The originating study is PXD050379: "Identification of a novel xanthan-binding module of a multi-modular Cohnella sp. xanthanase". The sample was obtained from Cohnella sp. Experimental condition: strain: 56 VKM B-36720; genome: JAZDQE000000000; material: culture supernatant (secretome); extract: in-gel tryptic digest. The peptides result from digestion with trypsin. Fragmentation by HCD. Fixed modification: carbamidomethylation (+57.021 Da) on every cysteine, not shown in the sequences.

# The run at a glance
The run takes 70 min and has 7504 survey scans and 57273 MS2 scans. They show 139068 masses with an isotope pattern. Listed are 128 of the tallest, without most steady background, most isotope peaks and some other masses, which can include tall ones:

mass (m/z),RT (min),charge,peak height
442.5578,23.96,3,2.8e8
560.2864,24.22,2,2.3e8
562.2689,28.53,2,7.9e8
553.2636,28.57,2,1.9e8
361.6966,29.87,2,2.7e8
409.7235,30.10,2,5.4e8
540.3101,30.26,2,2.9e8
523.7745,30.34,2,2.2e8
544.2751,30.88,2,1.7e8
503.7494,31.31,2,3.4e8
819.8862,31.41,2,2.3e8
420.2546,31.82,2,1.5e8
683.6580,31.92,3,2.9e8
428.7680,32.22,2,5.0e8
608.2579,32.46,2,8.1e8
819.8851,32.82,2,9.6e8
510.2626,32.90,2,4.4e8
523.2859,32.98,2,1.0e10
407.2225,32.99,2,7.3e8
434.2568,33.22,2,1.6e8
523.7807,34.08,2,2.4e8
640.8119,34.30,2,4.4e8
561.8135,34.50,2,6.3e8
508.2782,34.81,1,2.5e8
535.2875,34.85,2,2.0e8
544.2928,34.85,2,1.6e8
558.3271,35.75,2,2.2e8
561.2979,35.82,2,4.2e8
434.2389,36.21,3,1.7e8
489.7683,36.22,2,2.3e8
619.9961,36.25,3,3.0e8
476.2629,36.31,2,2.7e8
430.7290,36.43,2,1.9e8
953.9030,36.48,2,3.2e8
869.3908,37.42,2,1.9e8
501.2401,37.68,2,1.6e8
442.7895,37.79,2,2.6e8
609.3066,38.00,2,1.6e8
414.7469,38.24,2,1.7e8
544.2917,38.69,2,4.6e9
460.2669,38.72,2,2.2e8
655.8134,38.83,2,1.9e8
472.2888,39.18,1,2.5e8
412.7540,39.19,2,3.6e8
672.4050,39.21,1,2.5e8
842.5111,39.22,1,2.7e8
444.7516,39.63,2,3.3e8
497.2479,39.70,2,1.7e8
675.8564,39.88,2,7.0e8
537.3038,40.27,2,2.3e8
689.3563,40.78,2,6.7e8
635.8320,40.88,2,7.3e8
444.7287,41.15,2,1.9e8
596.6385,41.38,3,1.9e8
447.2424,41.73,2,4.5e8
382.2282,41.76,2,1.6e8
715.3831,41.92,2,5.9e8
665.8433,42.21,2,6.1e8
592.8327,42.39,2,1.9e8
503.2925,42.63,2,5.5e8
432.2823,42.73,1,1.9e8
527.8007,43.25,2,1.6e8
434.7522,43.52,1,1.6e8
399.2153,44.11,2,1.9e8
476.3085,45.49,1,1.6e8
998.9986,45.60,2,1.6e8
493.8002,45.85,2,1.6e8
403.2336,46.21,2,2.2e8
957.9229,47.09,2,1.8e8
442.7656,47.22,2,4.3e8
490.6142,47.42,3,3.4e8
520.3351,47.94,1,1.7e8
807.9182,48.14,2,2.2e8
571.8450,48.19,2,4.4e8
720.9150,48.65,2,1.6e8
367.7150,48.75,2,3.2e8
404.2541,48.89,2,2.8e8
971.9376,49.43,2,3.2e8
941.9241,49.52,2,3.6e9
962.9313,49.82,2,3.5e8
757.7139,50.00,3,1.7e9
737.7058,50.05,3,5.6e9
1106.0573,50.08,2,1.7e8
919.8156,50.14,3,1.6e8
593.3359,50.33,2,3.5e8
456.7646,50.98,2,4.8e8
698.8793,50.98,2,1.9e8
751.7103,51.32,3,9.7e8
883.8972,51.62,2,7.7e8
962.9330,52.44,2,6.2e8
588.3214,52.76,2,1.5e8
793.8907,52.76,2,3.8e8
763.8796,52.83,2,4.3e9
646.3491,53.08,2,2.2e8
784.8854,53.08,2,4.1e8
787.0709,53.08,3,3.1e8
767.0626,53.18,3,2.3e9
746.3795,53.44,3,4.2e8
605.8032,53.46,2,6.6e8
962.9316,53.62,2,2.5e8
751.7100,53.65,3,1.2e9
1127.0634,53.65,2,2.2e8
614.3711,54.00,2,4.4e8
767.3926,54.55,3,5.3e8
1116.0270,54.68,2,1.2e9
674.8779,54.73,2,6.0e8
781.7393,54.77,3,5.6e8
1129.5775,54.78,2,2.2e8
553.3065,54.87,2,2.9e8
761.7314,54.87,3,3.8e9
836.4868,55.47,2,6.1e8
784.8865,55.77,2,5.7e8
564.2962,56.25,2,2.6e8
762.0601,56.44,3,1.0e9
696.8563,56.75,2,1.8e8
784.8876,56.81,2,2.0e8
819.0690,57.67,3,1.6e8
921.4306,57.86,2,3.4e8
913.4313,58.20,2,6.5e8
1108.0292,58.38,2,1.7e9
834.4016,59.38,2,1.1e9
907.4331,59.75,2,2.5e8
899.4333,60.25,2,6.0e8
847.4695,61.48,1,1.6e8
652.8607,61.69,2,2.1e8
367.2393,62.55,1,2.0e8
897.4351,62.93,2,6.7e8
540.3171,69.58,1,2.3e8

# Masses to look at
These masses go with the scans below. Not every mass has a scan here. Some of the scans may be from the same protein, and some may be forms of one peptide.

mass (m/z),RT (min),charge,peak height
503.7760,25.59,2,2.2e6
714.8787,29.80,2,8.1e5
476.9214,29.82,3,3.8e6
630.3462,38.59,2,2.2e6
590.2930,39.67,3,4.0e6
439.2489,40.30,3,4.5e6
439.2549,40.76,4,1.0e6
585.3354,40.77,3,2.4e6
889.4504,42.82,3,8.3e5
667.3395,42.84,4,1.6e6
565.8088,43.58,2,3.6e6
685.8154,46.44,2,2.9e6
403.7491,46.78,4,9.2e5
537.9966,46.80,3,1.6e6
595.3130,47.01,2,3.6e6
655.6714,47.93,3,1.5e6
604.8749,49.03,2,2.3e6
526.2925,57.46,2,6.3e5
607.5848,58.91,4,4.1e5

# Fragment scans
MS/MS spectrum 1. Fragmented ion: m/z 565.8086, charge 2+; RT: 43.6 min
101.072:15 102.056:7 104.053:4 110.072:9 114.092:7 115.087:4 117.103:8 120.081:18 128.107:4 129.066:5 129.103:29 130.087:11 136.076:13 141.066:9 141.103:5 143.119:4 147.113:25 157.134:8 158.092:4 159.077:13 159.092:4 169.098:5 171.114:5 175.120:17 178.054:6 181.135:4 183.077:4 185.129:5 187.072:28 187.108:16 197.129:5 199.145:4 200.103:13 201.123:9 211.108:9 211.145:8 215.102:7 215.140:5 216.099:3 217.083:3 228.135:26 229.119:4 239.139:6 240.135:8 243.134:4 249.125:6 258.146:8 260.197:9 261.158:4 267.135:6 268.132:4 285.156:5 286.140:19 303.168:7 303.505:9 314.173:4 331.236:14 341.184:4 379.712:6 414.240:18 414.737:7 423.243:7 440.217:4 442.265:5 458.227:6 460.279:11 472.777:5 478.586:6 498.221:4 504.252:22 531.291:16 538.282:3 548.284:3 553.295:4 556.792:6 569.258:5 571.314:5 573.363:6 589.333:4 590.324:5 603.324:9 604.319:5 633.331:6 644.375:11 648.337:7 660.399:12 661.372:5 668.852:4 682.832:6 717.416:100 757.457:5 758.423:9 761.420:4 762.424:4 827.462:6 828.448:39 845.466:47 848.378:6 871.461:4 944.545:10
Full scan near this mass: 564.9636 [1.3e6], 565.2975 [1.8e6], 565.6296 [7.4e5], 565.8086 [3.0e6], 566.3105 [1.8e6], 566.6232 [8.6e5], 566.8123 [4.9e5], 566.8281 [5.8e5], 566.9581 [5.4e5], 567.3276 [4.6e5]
Shortlist:
#1 ADVQGSLEALK (0.99)
Fragment matches:
717.416 → y7+
828.448 → y8-NH3+
129.103 → y1-H2O+
187.072 → b2+
228.135 → int. VQ
147.113 → y1+
286.140 → b3+
414.240 → y8-H2O++
187.108 → int. DV-CO
101.072 → imm(Q)
331.236 → y3+
159.077 → a2+
660.399 → y6+
460.279 → y4+
130.087 → y1-NH3+
944.545 → y9+
201.123 → int. SL
260.197 → y2+
157.134 → int. AL-CO
258.146 → a3+
423.243 → y8++
215.102 → int. DV
102.056 → imm(E)
827.462 → y8-H2O+
573.363 → y5+
472.777 → y9++
185.129 → int. AL
215.140 → int. LE-CO
285.156 → int. VQG
442.265 → y4-H2O+
268.132 → b3-H2O+
314.173 → int. LEA
243.134 → int. LE

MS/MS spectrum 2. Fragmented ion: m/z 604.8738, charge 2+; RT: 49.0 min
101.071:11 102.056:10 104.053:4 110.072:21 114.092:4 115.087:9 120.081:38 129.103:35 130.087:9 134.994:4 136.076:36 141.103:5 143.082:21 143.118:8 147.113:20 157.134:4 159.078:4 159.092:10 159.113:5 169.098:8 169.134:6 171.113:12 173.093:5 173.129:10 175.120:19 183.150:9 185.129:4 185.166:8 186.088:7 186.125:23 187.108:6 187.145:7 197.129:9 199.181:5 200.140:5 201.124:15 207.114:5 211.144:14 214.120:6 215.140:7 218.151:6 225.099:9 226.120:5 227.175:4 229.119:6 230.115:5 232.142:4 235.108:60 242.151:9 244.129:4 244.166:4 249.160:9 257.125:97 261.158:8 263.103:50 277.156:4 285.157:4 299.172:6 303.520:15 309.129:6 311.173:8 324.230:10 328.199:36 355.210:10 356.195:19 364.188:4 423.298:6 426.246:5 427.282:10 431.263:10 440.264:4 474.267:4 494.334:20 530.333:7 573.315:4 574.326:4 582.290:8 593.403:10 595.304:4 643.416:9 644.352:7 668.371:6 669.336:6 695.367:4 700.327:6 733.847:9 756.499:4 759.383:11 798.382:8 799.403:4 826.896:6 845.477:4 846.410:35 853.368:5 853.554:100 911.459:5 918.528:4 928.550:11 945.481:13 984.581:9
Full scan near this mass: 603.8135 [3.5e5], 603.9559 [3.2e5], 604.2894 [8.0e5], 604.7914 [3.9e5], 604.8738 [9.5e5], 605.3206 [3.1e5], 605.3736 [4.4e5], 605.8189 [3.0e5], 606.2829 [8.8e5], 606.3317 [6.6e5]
Shortlist:
#1 AANVPIIVAVNK (0.99)
Fragment matches:
853.554 → y8+
257.125 → b3+
328.199 → a4+
129.103 → y1-H2O+
143.082 → b2+
147.113 → y1+
494.334 → int. PIIVA
356.195 → b4+
427.282 → y8++
593.403 → int. PIIVAV
324.230 → int. PII
431.263 → y4+
115.087 → a2+
130.087 → y1-NH3+
643.416 → y6+
261.158 → y2+
311.173 → int. NVP
530.333 → y5+
423.298 → int. VPII
756.499 → y7+
244.129 → y2-NH3+
285.157 → int. ANV

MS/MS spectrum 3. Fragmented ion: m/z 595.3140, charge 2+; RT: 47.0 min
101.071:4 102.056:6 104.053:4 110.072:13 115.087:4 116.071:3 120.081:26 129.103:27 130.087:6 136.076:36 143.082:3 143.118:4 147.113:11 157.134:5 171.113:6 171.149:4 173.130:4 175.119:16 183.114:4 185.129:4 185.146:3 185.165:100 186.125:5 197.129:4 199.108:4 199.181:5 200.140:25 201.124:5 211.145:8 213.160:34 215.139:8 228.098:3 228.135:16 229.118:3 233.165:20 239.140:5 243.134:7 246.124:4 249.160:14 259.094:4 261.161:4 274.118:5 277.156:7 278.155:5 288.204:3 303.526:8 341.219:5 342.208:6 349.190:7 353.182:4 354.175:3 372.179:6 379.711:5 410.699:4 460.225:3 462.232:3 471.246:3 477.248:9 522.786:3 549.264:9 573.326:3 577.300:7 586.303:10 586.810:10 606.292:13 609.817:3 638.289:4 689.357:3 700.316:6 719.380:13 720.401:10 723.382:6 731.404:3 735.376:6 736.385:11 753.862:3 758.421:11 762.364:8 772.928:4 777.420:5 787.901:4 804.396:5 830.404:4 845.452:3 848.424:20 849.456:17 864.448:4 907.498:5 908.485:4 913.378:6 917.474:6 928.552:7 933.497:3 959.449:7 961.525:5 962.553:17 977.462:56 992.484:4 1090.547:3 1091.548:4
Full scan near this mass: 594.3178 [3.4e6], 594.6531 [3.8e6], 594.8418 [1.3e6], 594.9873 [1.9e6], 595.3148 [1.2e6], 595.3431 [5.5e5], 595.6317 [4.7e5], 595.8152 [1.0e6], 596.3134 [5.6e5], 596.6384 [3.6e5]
Shortlist:
#1 VIEEIEQAMK (0.99)
Fragment matches:
185.165 → a2+
977.462 → y8+
213.160 → b2+
129.103 → y1-H2O+
848.424 → y7+
606.292 → y5+
719.380 → y6+
147.113 → y1+
586.303 → precursor-H2O++
477.248 → y4+
349.190 → y3+
959.449 → y8-H2O+
130.087 → y1-NH3+
102.056 → imm(E)
372.179 → int. IEE
342.208 → b3+
278.155 → y2+
101.071 → imm(Q)
830.404 → y7-H2O+
104.053 → imm(M)
1091.548 → y9+ 13C
460.225 → y4-NH3+
1090.547 → y9+
471.246 → b4+

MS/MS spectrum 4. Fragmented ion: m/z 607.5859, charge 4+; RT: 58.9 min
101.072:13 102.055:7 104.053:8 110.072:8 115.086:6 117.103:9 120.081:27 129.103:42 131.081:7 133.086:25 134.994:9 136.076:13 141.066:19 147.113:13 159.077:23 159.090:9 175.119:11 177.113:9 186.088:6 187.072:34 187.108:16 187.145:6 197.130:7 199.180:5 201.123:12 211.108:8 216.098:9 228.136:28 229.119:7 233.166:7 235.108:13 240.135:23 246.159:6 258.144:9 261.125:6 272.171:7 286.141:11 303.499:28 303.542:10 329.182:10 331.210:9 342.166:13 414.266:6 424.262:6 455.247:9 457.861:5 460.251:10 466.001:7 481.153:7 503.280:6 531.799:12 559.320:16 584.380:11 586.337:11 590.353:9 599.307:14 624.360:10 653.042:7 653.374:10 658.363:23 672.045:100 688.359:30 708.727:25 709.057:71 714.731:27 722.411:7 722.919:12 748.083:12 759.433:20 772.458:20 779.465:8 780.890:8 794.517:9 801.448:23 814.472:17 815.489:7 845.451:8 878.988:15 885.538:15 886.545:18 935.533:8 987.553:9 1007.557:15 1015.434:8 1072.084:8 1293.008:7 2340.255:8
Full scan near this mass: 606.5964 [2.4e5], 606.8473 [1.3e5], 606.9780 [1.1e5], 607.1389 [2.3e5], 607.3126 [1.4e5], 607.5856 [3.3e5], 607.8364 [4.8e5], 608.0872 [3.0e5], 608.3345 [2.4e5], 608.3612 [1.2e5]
Shortlist:
#1 ADVQGSLEALKGSLEKIEVEGVR (0.99)
Fragment matches:
672.045 → y19+++
187.072 → b2+
688.359 → y6+
714.731 → y20+++
658.363 → y12++
801.448 → y7+
159.077 → a2+
814.472 → y15++
559.320 → y5+
878.988 → y16++
1007.557 → y19++
101.072 → imm(Q)
722.919 → y13++ 13C
286.141 → b3+
175.119 → y1+
586.337 → y10++
460.251 → y4+
653.374 → y18+++ 13C
258.144 → a3+
331.210 → y3+
935.533 → y17++
653.042 → y18+++
102.055 → imm(E)
722.411 → y13++

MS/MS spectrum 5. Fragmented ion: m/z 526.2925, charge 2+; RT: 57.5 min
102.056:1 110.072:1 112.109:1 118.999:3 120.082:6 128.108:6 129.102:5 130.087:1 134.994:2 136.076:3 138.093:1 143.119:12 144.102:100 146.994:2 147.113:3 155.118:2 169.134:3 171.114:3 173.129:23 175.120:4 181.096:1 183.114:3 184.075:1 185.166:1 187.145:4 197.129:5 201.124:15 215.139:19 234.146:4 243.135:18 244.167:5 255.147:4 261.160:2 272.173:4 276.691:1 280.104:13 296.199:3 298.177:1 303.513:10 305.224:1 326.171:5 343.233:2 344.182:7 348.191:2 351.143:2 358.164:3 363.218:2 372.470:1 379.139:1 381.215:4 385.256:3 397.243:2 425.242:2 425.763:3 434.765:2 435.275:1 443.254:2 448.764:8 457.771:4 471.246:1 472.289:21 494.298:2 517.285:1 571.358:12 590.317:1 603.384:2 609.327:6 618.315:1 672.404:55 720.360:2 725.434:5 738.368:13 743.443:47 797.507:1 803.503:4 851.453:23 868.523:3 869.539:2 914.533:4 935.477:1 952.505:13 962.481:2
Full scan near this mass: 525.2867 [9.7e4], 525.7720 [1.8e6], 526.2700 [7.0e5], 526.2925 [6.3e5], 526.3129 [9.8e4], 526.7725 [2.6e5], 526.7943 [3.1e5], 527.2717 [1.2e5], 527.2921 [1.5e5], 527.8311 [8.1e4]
Shortlist:
#1 VTLEDLFSK (0.90)
Fragment matches:
851.453 → y7+
173.129 → a2+
201.124 → b2+
738.368 → y6+
952.505 → y8+
344.182 → int. TLE
609.327 → y5+
120.082 → imm(F)
326.171 → int. TLE-H2O
129.102 → y1-H2O+
234.146 → y2+
381.215 → y3+
183.114 → b2-H2O+
296.199 → b3-H2O+
358.164 → int. LED
147.113 → y1+
494.298 → y4+
425.242 → b4-H2O+
443.254 → b4+
348.191 → int. LFS
720.360 → y6-H2O+
130.087 → y1-NH3+
471.246 → int. LEDL
102.056 → imm(E)
517.285 → precursor-H2O++
935.477 → y8-NH3+

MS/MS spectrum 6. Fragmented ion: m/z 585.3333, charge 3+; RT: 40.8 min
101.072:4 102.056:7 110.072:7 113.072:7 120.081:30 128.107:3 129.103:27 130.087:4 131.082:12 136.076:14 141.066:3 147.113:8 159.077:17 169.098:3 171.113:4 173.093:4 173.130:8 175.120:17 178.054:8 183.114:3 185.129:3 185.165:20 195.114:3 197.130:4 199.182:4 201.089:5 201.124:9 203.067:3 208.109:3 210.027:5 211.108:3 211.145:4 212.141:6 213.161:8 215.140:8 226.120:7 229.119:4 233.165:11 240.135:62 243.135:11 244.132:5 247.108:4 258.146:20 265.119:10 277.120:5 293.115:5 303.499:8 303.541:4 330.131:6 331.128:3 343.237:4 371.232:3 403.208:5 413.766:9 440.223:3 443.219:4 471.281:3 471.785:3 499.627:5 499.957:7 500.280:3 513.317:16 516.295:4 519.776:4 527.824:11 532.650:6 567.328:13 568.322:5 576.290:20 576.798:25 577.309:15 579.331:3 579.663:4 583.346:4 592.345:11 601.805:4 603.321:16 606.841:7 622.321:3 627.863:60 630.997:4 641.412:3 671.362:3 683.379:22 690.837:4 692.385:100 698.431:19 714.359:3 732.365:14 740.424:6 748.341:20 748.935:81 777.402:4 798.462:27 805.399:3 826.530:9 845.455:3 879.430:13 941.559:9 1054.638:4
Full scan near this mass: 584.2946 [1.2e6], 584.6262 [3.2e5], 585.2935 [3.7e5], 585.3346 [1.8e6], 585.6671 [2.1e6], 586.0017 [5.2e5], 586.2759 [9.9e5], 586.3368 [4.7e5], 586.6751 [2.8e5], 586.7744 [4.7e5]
Shortlist:
#1 GTVIEAELDKGKGPIAR (0.99)
Fragment matches:
692.385 → y13++
748.935 → y14++
240.135 → b3-H2O+
627.863 → y12++
798.462 → y15++
683.379 → y13-H2O++
185.165 → int. VI-CO
258.146 → b3+
698.431 → y7+
175.120 → y1+
159.077 → b2+
513.317 → y5+
131.082 → a2+
527.824 → y10++
592.345 → y11++
243.135 → int. IE
201.124 → int. TV
413.766 → y8++
941.559 → y9+
826.530 → y8+
173.130 → int. TV-CO
213.161 → int. VI
215.140 → int. IE-CO
102.056 → imm(E)
330.131 → int. EAE
201.089 → int. EA
244.132 → int. DK
583.346 → y11-H2O++
519.776 → b10-H2O++
579.663 → precursor-NH3+++
343.237 → a4+
211.145 → int. PI
173.093 → int. EA-CO
1054.638 → y10+
229.119 → int. LD
443.219 → int. IEAE
141.066 → b2-H2O+
371.232 → b4+
471.785 → y9++ 13C
500.280 → b5+
579.331 → precursor-H2O+++
641.412 → y6+
185.129 → int. IA
471.281 → y9++
183.114 → int. TV-H2O

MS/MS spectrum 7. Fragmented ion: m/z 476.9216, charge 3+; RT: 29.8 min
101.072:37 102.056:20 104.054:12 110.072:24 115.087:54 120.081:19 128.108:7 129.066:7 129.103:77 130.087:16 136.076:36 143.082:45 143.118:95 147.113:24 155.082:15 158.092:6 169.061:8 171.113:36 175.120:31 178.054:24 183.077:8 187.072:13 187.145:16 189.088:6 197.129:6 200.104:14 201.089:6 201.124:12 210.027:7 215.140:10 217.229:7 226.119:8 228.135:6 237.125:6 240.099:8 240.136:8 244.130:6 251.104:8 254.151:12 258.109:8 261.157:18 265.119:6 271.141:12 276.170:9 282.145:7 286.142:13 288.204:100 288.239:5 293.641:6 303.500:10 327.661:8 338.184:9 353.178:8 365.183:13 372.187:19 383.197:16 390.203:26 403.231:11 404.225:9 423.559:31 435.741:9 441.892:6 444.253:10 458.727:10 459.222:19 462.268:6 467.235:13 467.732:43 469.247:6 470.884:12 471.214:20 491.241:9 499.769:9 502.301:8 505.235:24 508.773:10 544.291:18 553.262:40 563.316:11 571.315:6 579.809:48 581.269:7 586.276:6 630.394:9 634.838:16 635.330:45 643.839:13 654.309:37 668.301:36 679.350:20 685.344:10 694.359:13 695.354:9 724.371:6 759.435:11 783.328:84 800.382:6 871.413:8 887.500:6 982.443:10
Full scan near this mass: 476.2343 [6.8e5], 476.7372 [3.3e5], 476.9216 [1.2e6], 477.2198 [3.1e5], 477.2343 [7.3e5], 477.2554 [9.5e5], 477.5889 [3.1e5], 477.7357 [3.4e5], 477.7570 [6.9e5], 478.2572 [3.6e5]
Shortlist:
#1 AAQAAEQEKVDLR (0.99)
Fragment matches:
288.204 → y2+
115.087 → a2+
579.809 → y10++
143.082 → b2+
635.330 → y11-NH3++
101.072 → imm(Q)
175.120 → y1+
679.350 → y12++
102.056 → imm(E)
544.291 → y9++
634.838 → y11-H2O++
643.839 → y11++
271.141 → b3+
403.231 → y3+
759.435 → y6+
444.253 → y7++
508.773 → y8++
499.769 → y8-H2O++
435.741 → y7-NH3++
630.394 → y5+
502.301 → y4+
158.092 → y1-NH3+
887.500 → y7+

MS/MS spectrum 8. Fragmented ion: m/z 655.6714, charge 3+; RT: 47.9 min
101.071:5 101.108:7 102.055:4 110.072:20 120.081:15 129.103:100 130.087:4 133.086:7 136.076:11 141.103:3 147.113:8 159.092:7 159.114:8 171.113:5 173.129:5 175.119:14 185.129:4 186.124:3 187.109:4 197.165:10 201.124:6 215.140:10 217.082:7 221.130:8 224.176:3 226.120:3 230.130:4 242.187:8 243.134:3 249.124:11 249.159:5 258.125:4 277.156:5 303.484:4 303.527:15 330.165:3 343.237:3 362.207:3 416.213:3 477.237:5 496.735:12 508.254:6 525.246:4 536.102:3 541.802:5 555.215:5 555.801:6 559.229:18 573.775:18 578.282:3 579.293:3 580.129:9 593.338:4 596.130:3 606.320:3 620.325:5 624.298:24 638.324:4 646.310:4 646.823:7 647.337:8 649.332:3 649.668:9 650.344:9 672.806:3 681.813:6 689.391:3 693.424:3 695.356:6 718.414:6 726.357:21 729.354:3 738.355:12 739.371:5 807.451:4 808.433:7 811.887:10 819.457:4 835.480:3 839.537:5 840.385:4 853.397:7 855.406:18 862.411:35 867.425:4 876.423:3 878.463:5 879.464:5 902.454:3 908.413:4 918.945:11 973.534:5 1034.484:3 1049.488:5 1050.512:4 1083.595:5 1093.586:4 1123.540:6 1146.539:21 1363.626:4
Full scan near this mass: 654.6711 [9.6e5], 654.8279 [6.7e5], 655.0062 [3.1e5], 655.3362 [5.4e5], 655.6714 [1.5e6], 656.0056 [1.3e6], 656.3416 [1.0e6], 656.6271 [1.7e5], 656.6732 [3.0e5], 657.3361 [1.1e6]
Shortlist:
#1 KITFLDTPGHEAFTTMR (0.99)
Fragment matches:
862.411 → y15++
624.298 → y11++
1146.539 → y10+
726.357 → y6+
110.072 → imm(H)
573.775 → y10++
855.406 → y7+
120.081 → imm(F)
175.119 → y1+
496.735 → y8++
738.355 → y13++
918.945 → y16++
249.124 → int. TF
215.140 → int. IT
811.887 → y14++
649.668 → precursor-H2O+++
242.187 → b2+
221.130 → int. TF-CO
647.337 → b12-NH3++
217.082 → int. DT
101.108 → a1+
853.397 → y15-H2O++
681.813 → y12++
718.414 → b6+
555.801 → b10++
508.254 → y4+
973.534 → b9+
1049.488 → y9+
620.325 → b11++
477.237 → int. TFLD
102.055 → imm(E)
819.457 → b7+
525.246 → y9++
729.354 → y13-H2O++
362.207 → int. ITF
330.165 → int. LDT
343.237 → b3+
224.176 → b2-H2O+
672.806 → y12-H2O++

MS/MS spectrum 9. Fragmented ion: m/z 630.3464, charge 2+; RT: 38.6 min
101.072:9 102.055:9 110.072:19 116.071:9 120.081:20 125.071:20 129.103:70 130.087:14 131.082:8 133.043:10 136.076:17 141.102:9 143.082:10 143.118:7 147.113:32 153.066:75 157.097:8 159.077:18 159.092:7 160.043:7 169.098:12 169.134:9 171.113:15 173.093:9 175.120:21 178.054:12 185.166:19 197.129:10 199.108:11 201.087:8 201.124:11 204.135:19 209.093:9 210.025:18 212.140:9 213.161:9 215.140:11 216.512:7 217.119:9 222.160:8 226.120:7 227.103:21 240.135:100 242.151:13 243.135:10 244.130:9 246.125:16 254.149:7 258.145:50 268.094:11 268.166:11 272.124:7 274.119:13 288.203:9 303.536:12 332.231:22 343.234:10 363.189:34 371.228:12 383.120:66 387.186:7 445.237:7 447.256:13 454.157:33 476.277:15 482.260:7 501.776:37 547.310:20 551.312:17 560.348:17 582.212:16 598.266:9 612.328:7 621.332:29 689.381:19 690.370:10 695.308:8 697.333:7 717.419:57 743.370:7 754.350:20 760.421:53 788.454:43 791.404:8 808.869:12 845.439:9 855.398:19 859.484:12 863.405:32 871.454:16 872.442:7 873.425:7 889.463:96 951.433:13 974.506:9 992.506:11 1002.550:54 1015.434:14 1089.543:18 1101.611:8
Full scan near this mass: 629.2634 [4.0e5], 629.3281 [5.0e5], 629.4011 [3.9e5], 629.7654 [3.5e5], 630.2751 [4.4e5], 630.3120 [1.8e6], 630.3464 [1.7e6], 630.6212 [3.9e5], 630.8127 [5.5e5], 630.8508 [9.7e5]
Against scan 6, this peptide measures about 494.30 Da lighter. Shared peaks include scan 6's b2+, b3+ and b4+. Moved by the same mass: that scan's y6+ to 147.113 (y1+ here), y7+ to 204.135 (y2+ here), y8+ to 332.231 (y3+ here), y9+ to 447.256 (y4+ here), y10+ to 560.348 (y5+ here).
Shortlist:
#1 GTVIEAELDKGK (0.99)
Fragment matches:
240.135 → b3-H2O+
889.463 → y8+
129.103 → y1-H2O+
1002.550 → y9+
760.421 → y7+
258.145 → b3+
501.776 → y9++
147.113 → y1+
621.332 → precursor-H2O++
332.231 → y3+
689.381 → y6+
204.135 → y2+
159.077 → b2+
560.348 → y5+
551.312 → y10++
871.454 → y8-H2O+
130.087 → y1-NH3+
447.256 → y4+
371.228 → b4+
343.234 → a4+
102.055 → imm(E)
131.082 → a2+
1101.611 → y10+
482.260 → b5-H2O+
872.442 → y8-NH3+
445.237 → y8++

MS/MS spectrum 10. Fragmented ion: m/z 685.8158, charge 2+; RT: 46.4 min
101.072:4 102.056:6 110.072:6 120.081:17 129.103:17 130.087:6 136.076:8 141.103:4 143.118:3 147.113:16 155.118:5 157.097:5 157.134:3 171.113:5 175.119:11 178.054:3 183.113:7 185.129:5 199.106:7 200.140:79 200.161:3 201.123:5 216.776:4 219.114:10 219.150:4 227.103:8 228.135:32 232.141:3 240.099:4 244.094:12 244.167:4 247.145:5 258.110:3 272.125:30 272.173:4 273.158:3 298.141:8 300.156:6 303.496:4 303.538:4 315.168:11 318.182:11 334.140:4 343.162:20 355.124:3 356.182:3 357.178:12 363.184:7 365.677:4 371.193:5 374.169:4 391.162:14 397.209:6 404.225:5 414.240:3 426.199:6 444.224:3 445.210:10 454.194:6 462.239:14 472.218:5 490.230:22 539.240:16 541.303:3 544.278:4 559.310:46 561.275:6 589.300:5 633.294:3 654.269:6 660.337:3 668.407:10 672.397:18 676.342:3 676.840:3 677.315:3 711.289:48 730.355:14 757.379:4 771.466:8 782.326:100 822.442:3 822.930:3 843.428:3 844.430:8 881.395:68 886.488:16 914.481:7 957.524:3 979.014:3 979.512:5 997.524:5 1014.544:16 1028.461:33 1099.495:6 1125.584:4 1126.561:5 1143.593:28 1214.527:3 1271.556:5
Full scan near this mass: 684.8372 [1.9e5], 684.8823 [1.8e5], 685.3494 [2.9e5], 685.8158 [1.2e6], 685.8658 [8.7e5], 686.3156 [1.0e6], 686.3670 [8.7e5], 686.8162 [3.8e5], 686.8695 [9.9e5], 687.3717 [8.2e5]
Shortlist:
#1 VGDAFVAGDCFGR (0.99)
Fragment matches:
782.326 → y7+
881.395 → y8+
711.289 → y6+
1028.461 → y9+
228.135 → int. VAG
272.125 → b3+
490.230 → b5+
343.162 → b4+
129.103 → a2+
120.081 → imm(F)
539.240 → y4+
391.162 → int. GDAF
244.094 → int. GDA
175.119 → y1+
315.168 → a4+
318.182 → int. AFV
654.269 → y5+
1099.495 → y10+
589.300 → b6+
157.097 → b2+
1271.556 → y12+
472.218 → b5-H2O+
334.140 → int. DAF
1214.527 → y11+
660.337 → b7+
232.141 → y2+

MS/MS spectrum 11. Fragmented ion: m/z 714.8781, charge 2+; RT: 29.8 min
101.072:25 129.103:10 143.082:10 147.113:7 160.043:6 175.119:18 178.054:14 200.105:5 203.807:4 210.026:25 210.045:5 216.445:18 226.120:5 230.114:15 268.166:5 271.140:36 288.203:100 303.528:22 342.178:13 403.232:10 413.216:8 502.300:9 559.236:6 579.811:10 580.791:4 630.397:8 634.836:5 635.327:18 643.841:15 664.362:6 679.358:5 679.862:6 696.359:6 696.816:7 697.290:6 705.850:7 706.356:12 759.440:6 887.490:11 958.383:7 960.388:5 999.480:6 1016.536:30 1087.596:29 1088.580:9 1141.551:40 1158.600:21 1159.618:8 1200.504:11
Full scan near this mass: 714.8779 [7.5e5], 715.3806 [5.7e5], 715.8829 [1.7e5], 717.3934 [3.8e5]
The same neutral mass as scan 7, in a different charge state and at about the same time. The peaks in common include scan 7's y3+, y4+, y5+, y6+, y7+, y10++, y11++ and y12++.
Shortlist:
#1 AAQAAEQEKVDLR (0.99)
Fragment matches:
288.203 → y2+
1141.551 → b11+
271.140 → b3+
1016.536 → y8+
101.072 → imm(Q)
635.327 → y11-NH3++
175.119 → y1+
643.841 → y11++
342.178 → b4+
706.356 → precursor-NH3++
887.490 → y7+
403.232 → y3+
143.082 → b2+
579.811 → y10++
502.300 → y4+
630.397 → y5+
413.216 → b5+
679.862 → y12++ 13C
759.440 → y6+
634.836 → y11-H2O++
679.358 → y12++
200.105 → int. AQ

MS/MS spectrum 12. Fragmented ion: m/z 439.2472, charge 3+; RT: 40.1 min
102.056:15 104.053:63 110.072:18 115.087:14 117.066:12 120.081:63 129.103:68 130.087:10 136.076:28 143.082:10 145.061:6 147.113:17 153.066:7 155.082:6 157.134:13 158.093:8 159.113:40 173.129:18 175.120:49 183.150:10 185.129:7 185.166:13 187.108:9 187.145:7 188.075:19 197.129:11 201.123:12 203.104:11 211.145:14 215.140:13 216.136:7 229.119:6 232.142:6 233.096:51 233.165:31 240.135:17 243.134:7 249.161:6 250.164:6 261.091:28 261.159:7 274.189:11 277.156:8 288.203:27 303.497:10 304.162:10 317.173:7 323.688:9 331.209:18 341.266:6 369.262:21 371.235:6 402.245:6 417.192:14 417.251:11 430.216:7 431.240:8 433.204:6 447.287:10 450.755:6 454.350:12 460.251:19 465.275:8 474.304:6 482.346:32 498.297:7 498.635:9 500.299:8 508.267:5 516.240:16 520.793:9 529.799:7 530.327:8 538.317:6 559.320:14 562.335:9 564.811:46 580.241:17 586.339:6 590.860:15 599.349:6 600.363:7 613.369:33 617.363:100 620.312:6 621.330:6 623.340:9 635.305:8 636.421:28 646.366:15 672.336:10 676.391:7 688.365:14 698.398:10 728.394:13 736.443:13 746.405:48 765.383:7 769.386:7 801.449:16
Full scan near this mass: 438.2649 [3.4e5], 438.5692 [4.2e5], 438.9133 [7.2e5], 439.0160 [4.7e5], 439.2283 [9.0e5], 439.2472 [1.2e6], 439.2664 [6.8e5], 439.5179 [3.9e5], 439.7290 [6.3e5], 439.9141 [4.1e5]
Compared with scan 4, the neutral mass is about 1111.59 Da lighter. Shared peaks include that scan's y1+, y3+, y4+, y5+, y6+, y7+ and y10++.
Shortlist:
#1 GSLEKIEVEGVR (0.90)
Fragment matches:
175.120 → y1+
460.251 → y4+
331.209 → y3+
240.135 → b3-H2O+
801.449 → y7+
102.056 → imm(E)
559.320 → y5+
688.365 → y6+
117.066 → a2+
274.189 → y2+
520.793 → y9-H2O++
465.275 → y8++
158.093 → y1-NH3+
529.799 → y9++
145.061 → b2+
586.339 → y10++

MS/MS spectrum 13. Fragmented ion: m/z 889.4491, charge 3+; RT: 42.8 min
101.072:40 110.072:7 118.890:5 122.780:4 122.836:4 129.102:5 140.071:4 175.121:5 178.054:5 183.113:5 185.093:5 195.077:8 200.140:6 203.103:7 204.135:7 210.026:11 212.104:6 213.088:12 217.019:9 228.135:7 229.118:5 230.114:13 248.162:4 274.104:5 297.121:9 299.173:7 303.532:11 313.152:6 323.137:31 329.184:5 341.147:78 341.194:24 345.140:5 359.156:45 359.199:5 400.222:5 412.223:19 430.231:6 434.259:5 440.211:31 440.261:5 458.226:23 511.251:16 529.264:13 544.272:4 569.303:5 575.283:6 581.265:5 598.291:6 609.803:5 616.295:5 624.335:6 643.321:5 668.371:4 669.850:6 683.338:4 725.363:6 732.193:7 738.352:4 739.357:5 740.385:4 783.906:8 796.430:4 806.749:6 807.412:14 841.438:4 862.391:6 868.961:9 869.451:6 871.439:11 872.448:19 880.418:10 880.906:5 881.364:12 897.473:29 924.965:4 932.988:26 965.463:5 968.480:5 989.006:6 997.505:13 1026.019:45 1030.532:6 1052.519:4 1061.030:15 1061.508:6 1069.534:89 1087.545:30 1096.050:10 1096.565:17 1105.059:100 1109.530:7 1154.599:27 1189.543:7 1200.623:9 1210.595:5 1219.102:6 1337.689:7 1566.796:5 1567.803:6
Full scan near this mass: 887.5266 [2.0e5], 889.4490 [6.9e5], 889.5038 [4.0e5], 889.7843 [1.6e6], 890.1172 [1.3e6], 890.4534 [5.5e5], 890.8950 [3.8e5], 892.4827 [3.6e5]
Shortlist:
#1 ETQVASGEAGGITQHIGAYQVEVHGK (0.99)
Fragment matches:
1105.059 → y22++
1069.534 → y21++
341.147 → b3-H2O+
1026.019 → y20++
359.156 → b3+
101.072 → imm(Q)
440.211 → b4-H2O+
1087.545 → y10+
897.473 → y17++
1154.599 → y23++
932.988 → y18++
341.194 → y3+
458.226 → b4+
511.251 → b5-H2O+
1061.030 → y21-NH3++
997.505 → y19++
230.114 → int. TQ
529.264 → b5+
213.088 → b2-H2O+
1096.050 → y22-H2O++
868.961 → y16++
1200.623 → y11+
783.906 → y14++
1337.689 → y12+
110.072 → imm(H)
204.135 → y2+
299.173 → int. QVA
228.135 → int. QV
203.103 → a2+
1567.803 → y14+ 13C
1030.532 → y9+
989.006 → y19-NH3++
212.104 → int. TQ-H2O
200.140 → int. QV-CO
598.291 → b6-H2O+
430.231 → a4+
400.222 → int. TQVA
1566.796 → y14+
569.303 → y5+
329.184 → int. TQV
616.295 → b6+
129.102 → y1-H2O+
440.261 → y4+
274.104 → int. SGE
229.118 → int. VE
345.140 → int. ASGE
544.272 → y10++
668.371 → y6+
796.430 → y7+

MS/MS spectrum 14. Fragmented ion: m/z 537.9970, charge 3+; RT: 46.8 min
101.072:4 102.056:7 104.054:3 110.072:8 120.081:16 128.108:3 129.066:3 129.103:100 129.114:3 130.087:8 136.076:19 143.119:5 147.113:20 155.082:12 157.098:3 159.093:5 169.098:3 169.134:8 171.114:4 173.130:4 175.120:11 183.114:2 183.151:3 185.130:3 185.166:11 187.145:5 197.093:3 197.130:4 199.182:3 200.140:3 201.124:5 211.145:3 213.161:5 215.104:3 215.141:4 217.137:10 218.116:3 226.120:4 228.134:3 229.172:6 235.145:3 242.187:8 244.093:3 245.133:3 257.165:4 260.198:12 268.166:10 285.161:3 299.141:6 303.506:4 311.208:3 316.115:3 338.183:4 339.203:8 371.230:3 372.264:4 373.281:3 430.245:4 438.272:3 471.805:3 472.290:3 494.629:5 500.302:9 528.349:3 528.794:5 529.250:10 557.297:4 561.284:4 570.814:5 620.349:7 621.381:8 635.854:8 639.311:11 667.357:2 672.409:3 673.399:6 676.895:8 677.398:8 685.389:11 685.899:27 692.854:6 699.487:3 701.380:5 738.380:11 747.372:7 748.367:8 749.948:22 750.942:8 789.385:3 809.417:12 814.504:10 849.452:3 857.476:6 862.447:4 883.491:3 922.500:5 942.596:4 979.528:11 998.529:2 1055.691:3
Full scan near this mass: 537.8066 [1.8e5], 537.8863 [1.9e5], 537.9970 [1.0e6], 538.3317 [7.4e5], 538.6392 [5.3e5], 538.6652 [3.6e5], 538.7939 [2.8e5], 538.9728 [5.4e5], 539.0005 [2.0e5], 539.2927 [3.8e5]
Shortlist:
#1 IKEGEIKDLNVILK (0.99)
Fragment matches:
129.103 → y1-H2O+
685.899 → y12++
749.948 → y13++
147.113 → y1+
260.198 → y2+
814.504 → y7+
500.302 → y13+++
242.187 → b2+
677.398 → y12-NH3++
621.381 → y11++
676.895 → b12++
130.087 → y1-NH3+
620.349 → b11++
102.056 → imm(E)
187.145 → y3++
570.814 → b10++
557.297 → b5+
942.596 → y8+
316.115 → int. EGE
699.487 → y6+
371.230 → b3+
528.349 → y9++
471.805 → y8++
1055.691 → y9+
373.281 → y3+

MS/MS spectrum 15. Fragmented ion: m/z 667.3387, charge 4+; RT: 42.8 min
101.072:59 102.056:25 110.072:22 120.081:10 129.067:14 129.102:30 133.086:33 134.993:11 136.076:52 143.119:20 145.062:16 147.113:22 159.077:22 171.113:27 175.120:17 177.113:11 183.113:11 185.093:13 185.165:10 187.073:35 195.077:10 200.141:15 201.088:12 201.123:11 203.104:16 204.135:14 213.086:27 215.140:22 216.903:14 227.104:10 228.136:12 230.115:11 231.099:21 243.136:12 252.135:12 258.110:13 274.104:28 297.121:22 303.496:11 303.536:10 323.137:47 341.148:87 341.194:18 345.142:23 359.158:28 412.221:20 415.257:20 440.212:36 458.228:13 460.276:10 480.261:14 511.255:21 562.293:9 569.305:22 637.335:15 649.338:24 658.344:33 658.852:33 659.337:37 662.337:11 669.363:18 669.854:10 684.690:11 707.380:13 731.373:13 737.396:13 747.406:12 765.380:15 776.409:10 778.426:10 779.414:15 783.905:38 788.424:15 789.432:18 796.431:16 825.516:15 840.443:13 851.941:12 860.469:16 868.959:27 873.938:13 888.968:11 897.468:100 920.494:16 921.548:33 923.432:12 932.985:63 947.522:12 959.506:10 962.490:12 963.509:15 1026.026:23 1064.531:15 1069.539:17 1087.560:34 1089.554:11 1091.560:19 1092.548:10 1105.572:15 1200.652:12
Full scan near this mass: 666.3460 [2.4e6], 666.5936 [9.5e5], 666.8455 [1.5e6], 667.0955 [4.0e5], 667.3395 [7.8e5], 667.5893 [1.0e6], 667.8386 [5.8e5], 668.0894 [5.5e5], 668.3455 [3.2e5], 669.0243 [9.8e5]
Same neutral mass as scan 13, in a different charge state and at about the same time. Shared peaks include that scan's y7+, y10+, y14++, y16++, y17++, y18++, y20++ and y21++.
Shortlist:
#1 ETQVASGEAGGITQHIGAYQVEVHGK (0.99)
Fragment matches:
897.468 → y17++
341.148 → b3-H2O+
932.985 → y18++
101.072 → imm(Q)
136.076 → imm(Y)
783.905 → y14++
440.212 → b4-H2O+
187.073 → int. GE
1087.560 → y10+
129.102 → y1-H2O+
359.158 → b3+
274.104 → int. SGE
213.086 → b2-H2O+
171.113 → int. VA
868.959 → y16++
102.056 → a1+
345.142 → int. ASGE
1026.026 → y20++
159.077 → int. AS
110.072 → imm(H)
569.305 → y5+
147.113 → y1+
215.140 → int. IT
511.255 → b5-H2O+
231.099 → b2+
143.119 → int. VA-CO
341.194 → y3+
669.363 → y12++
1069.539 → y21++
203.104 → a2+
796.431 → y7+
145.062 → int. SG
200.141 → int. QV-CO
779.414 → y7-NH3+
480.261 → int. ITQH
204.135 → y2+
129.067 → int. AG
458.228 → b4+
840.443 → y15++
258.110 → int. GEA
228.136 → int. QV
1200.652 → y11+
201.088 → int. EA
230.115 → int. TQ
888.968 → y17-NH3++
778.426 → y7-H2O+
959.506 → y8+

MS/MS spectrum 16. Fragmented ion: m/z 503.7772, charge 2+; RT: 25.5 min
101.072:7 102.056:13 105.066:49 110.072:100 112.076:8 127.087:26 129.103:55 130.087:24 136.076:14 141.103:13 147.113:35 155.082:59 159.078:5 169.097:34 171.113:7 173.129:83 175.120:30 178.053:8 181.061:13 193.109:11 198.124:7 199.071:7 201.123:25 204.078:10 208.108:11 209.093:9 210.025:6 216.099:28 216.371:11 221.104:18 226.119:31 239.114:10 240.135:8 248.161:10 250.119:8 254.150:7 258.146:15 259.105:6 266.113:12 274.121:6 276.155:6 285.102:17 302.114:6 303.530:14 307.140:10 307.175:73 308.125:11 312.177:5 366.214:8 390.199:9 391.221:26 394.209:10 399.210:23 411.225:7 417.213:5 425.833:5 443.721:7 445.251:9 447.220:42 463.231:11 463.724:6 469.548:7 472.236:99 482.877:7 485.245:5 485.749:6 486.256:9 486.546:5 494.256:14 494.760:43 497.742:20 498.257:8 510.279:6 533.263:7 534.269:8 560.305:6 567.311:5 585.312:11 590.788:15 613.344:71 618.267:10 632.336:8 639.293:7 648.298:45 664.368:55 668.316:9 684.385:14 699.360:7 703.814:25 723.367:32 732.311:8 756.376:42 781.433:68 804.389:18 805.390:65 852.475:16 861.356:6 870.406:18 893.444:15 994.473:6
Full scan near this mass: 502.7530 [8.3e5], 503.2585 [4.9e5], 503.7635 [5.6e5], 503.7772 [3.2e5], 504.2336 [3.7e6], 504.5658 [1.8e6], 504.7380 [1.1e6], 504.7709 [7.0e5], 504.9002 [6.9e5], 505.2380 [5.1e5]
Shortlist:
#1 GPAPAPAAAAGR (0.99)
Fragment matches:
307.175 → y7++
613.344 → y7+
781.433 → y9+
155.082 → b2+
226.119 → b3+
175.120 → y1+
127.087 → a2+
391.221 → y9++
852.475 → y10+
684.385 → y8+
208.108 → b3-H2O+
394.209 → b5+
445.251 → y5+
240.135 → int. APA
366.214 → a5+
198.124 → a3+

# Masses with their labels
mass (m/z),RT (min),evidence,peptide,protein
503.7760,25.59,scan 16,GPAPAPAAAAGR,infB
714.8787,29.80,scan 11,AAQAAEQEKVDLR,infB
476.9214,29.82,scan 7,AAQAAEQEKVDLR,infB
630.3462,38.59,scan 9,GTVIEAELDKGK,infB
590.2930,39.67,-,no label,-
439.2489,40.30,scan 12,GSLEKIEVEGVR,infB
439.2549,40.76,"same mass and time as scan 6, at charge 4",GTVIEAELDKGKGPIAR,infB
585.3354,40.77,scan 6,GTVIEAELDKGKGPIAR,infB
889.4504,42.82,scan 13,ETQVASGEAGGITQHIGAYQVEVHGK,infB
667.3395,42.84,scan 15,ETQVASGEAGGITQHIGAYQVEVHGK,infB
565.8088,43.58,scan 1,ADVQGSLEALK,infB
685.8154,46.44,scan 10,VGDAFVAGDCFGR,infB
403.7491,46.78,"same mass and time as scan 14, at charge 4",IKEGEIKDLNVILK,infB
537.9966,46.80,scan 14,IKEGEIKDLNVILK,infB
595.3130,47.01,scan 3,VIEEIEQAMK,infB
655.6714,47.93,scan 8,KITFLDTPGHEAFTTMR,infB
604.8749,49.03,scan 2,AANVPIIVAVNK,infB
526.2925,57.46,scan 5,VTLEDLFSK,infB
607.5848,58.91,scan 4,ADVQGSLEALKGSLEKIEVEGVR,infB

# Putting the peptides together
- Scans 1, 2, 3, 4, 5, 6, 7, 8, 9, 10, 11, 12, 13, 14, 15 and 16: 14 peptides of Translation initiation factor IF-2 (infB, A0ABT6THF9, Cohnella hashimotonis). These scans cover residues 361-372, 559-601, 634-645, 713-729, 739-751, 818-863, 900-912 and 920-929 of its 1033 residues.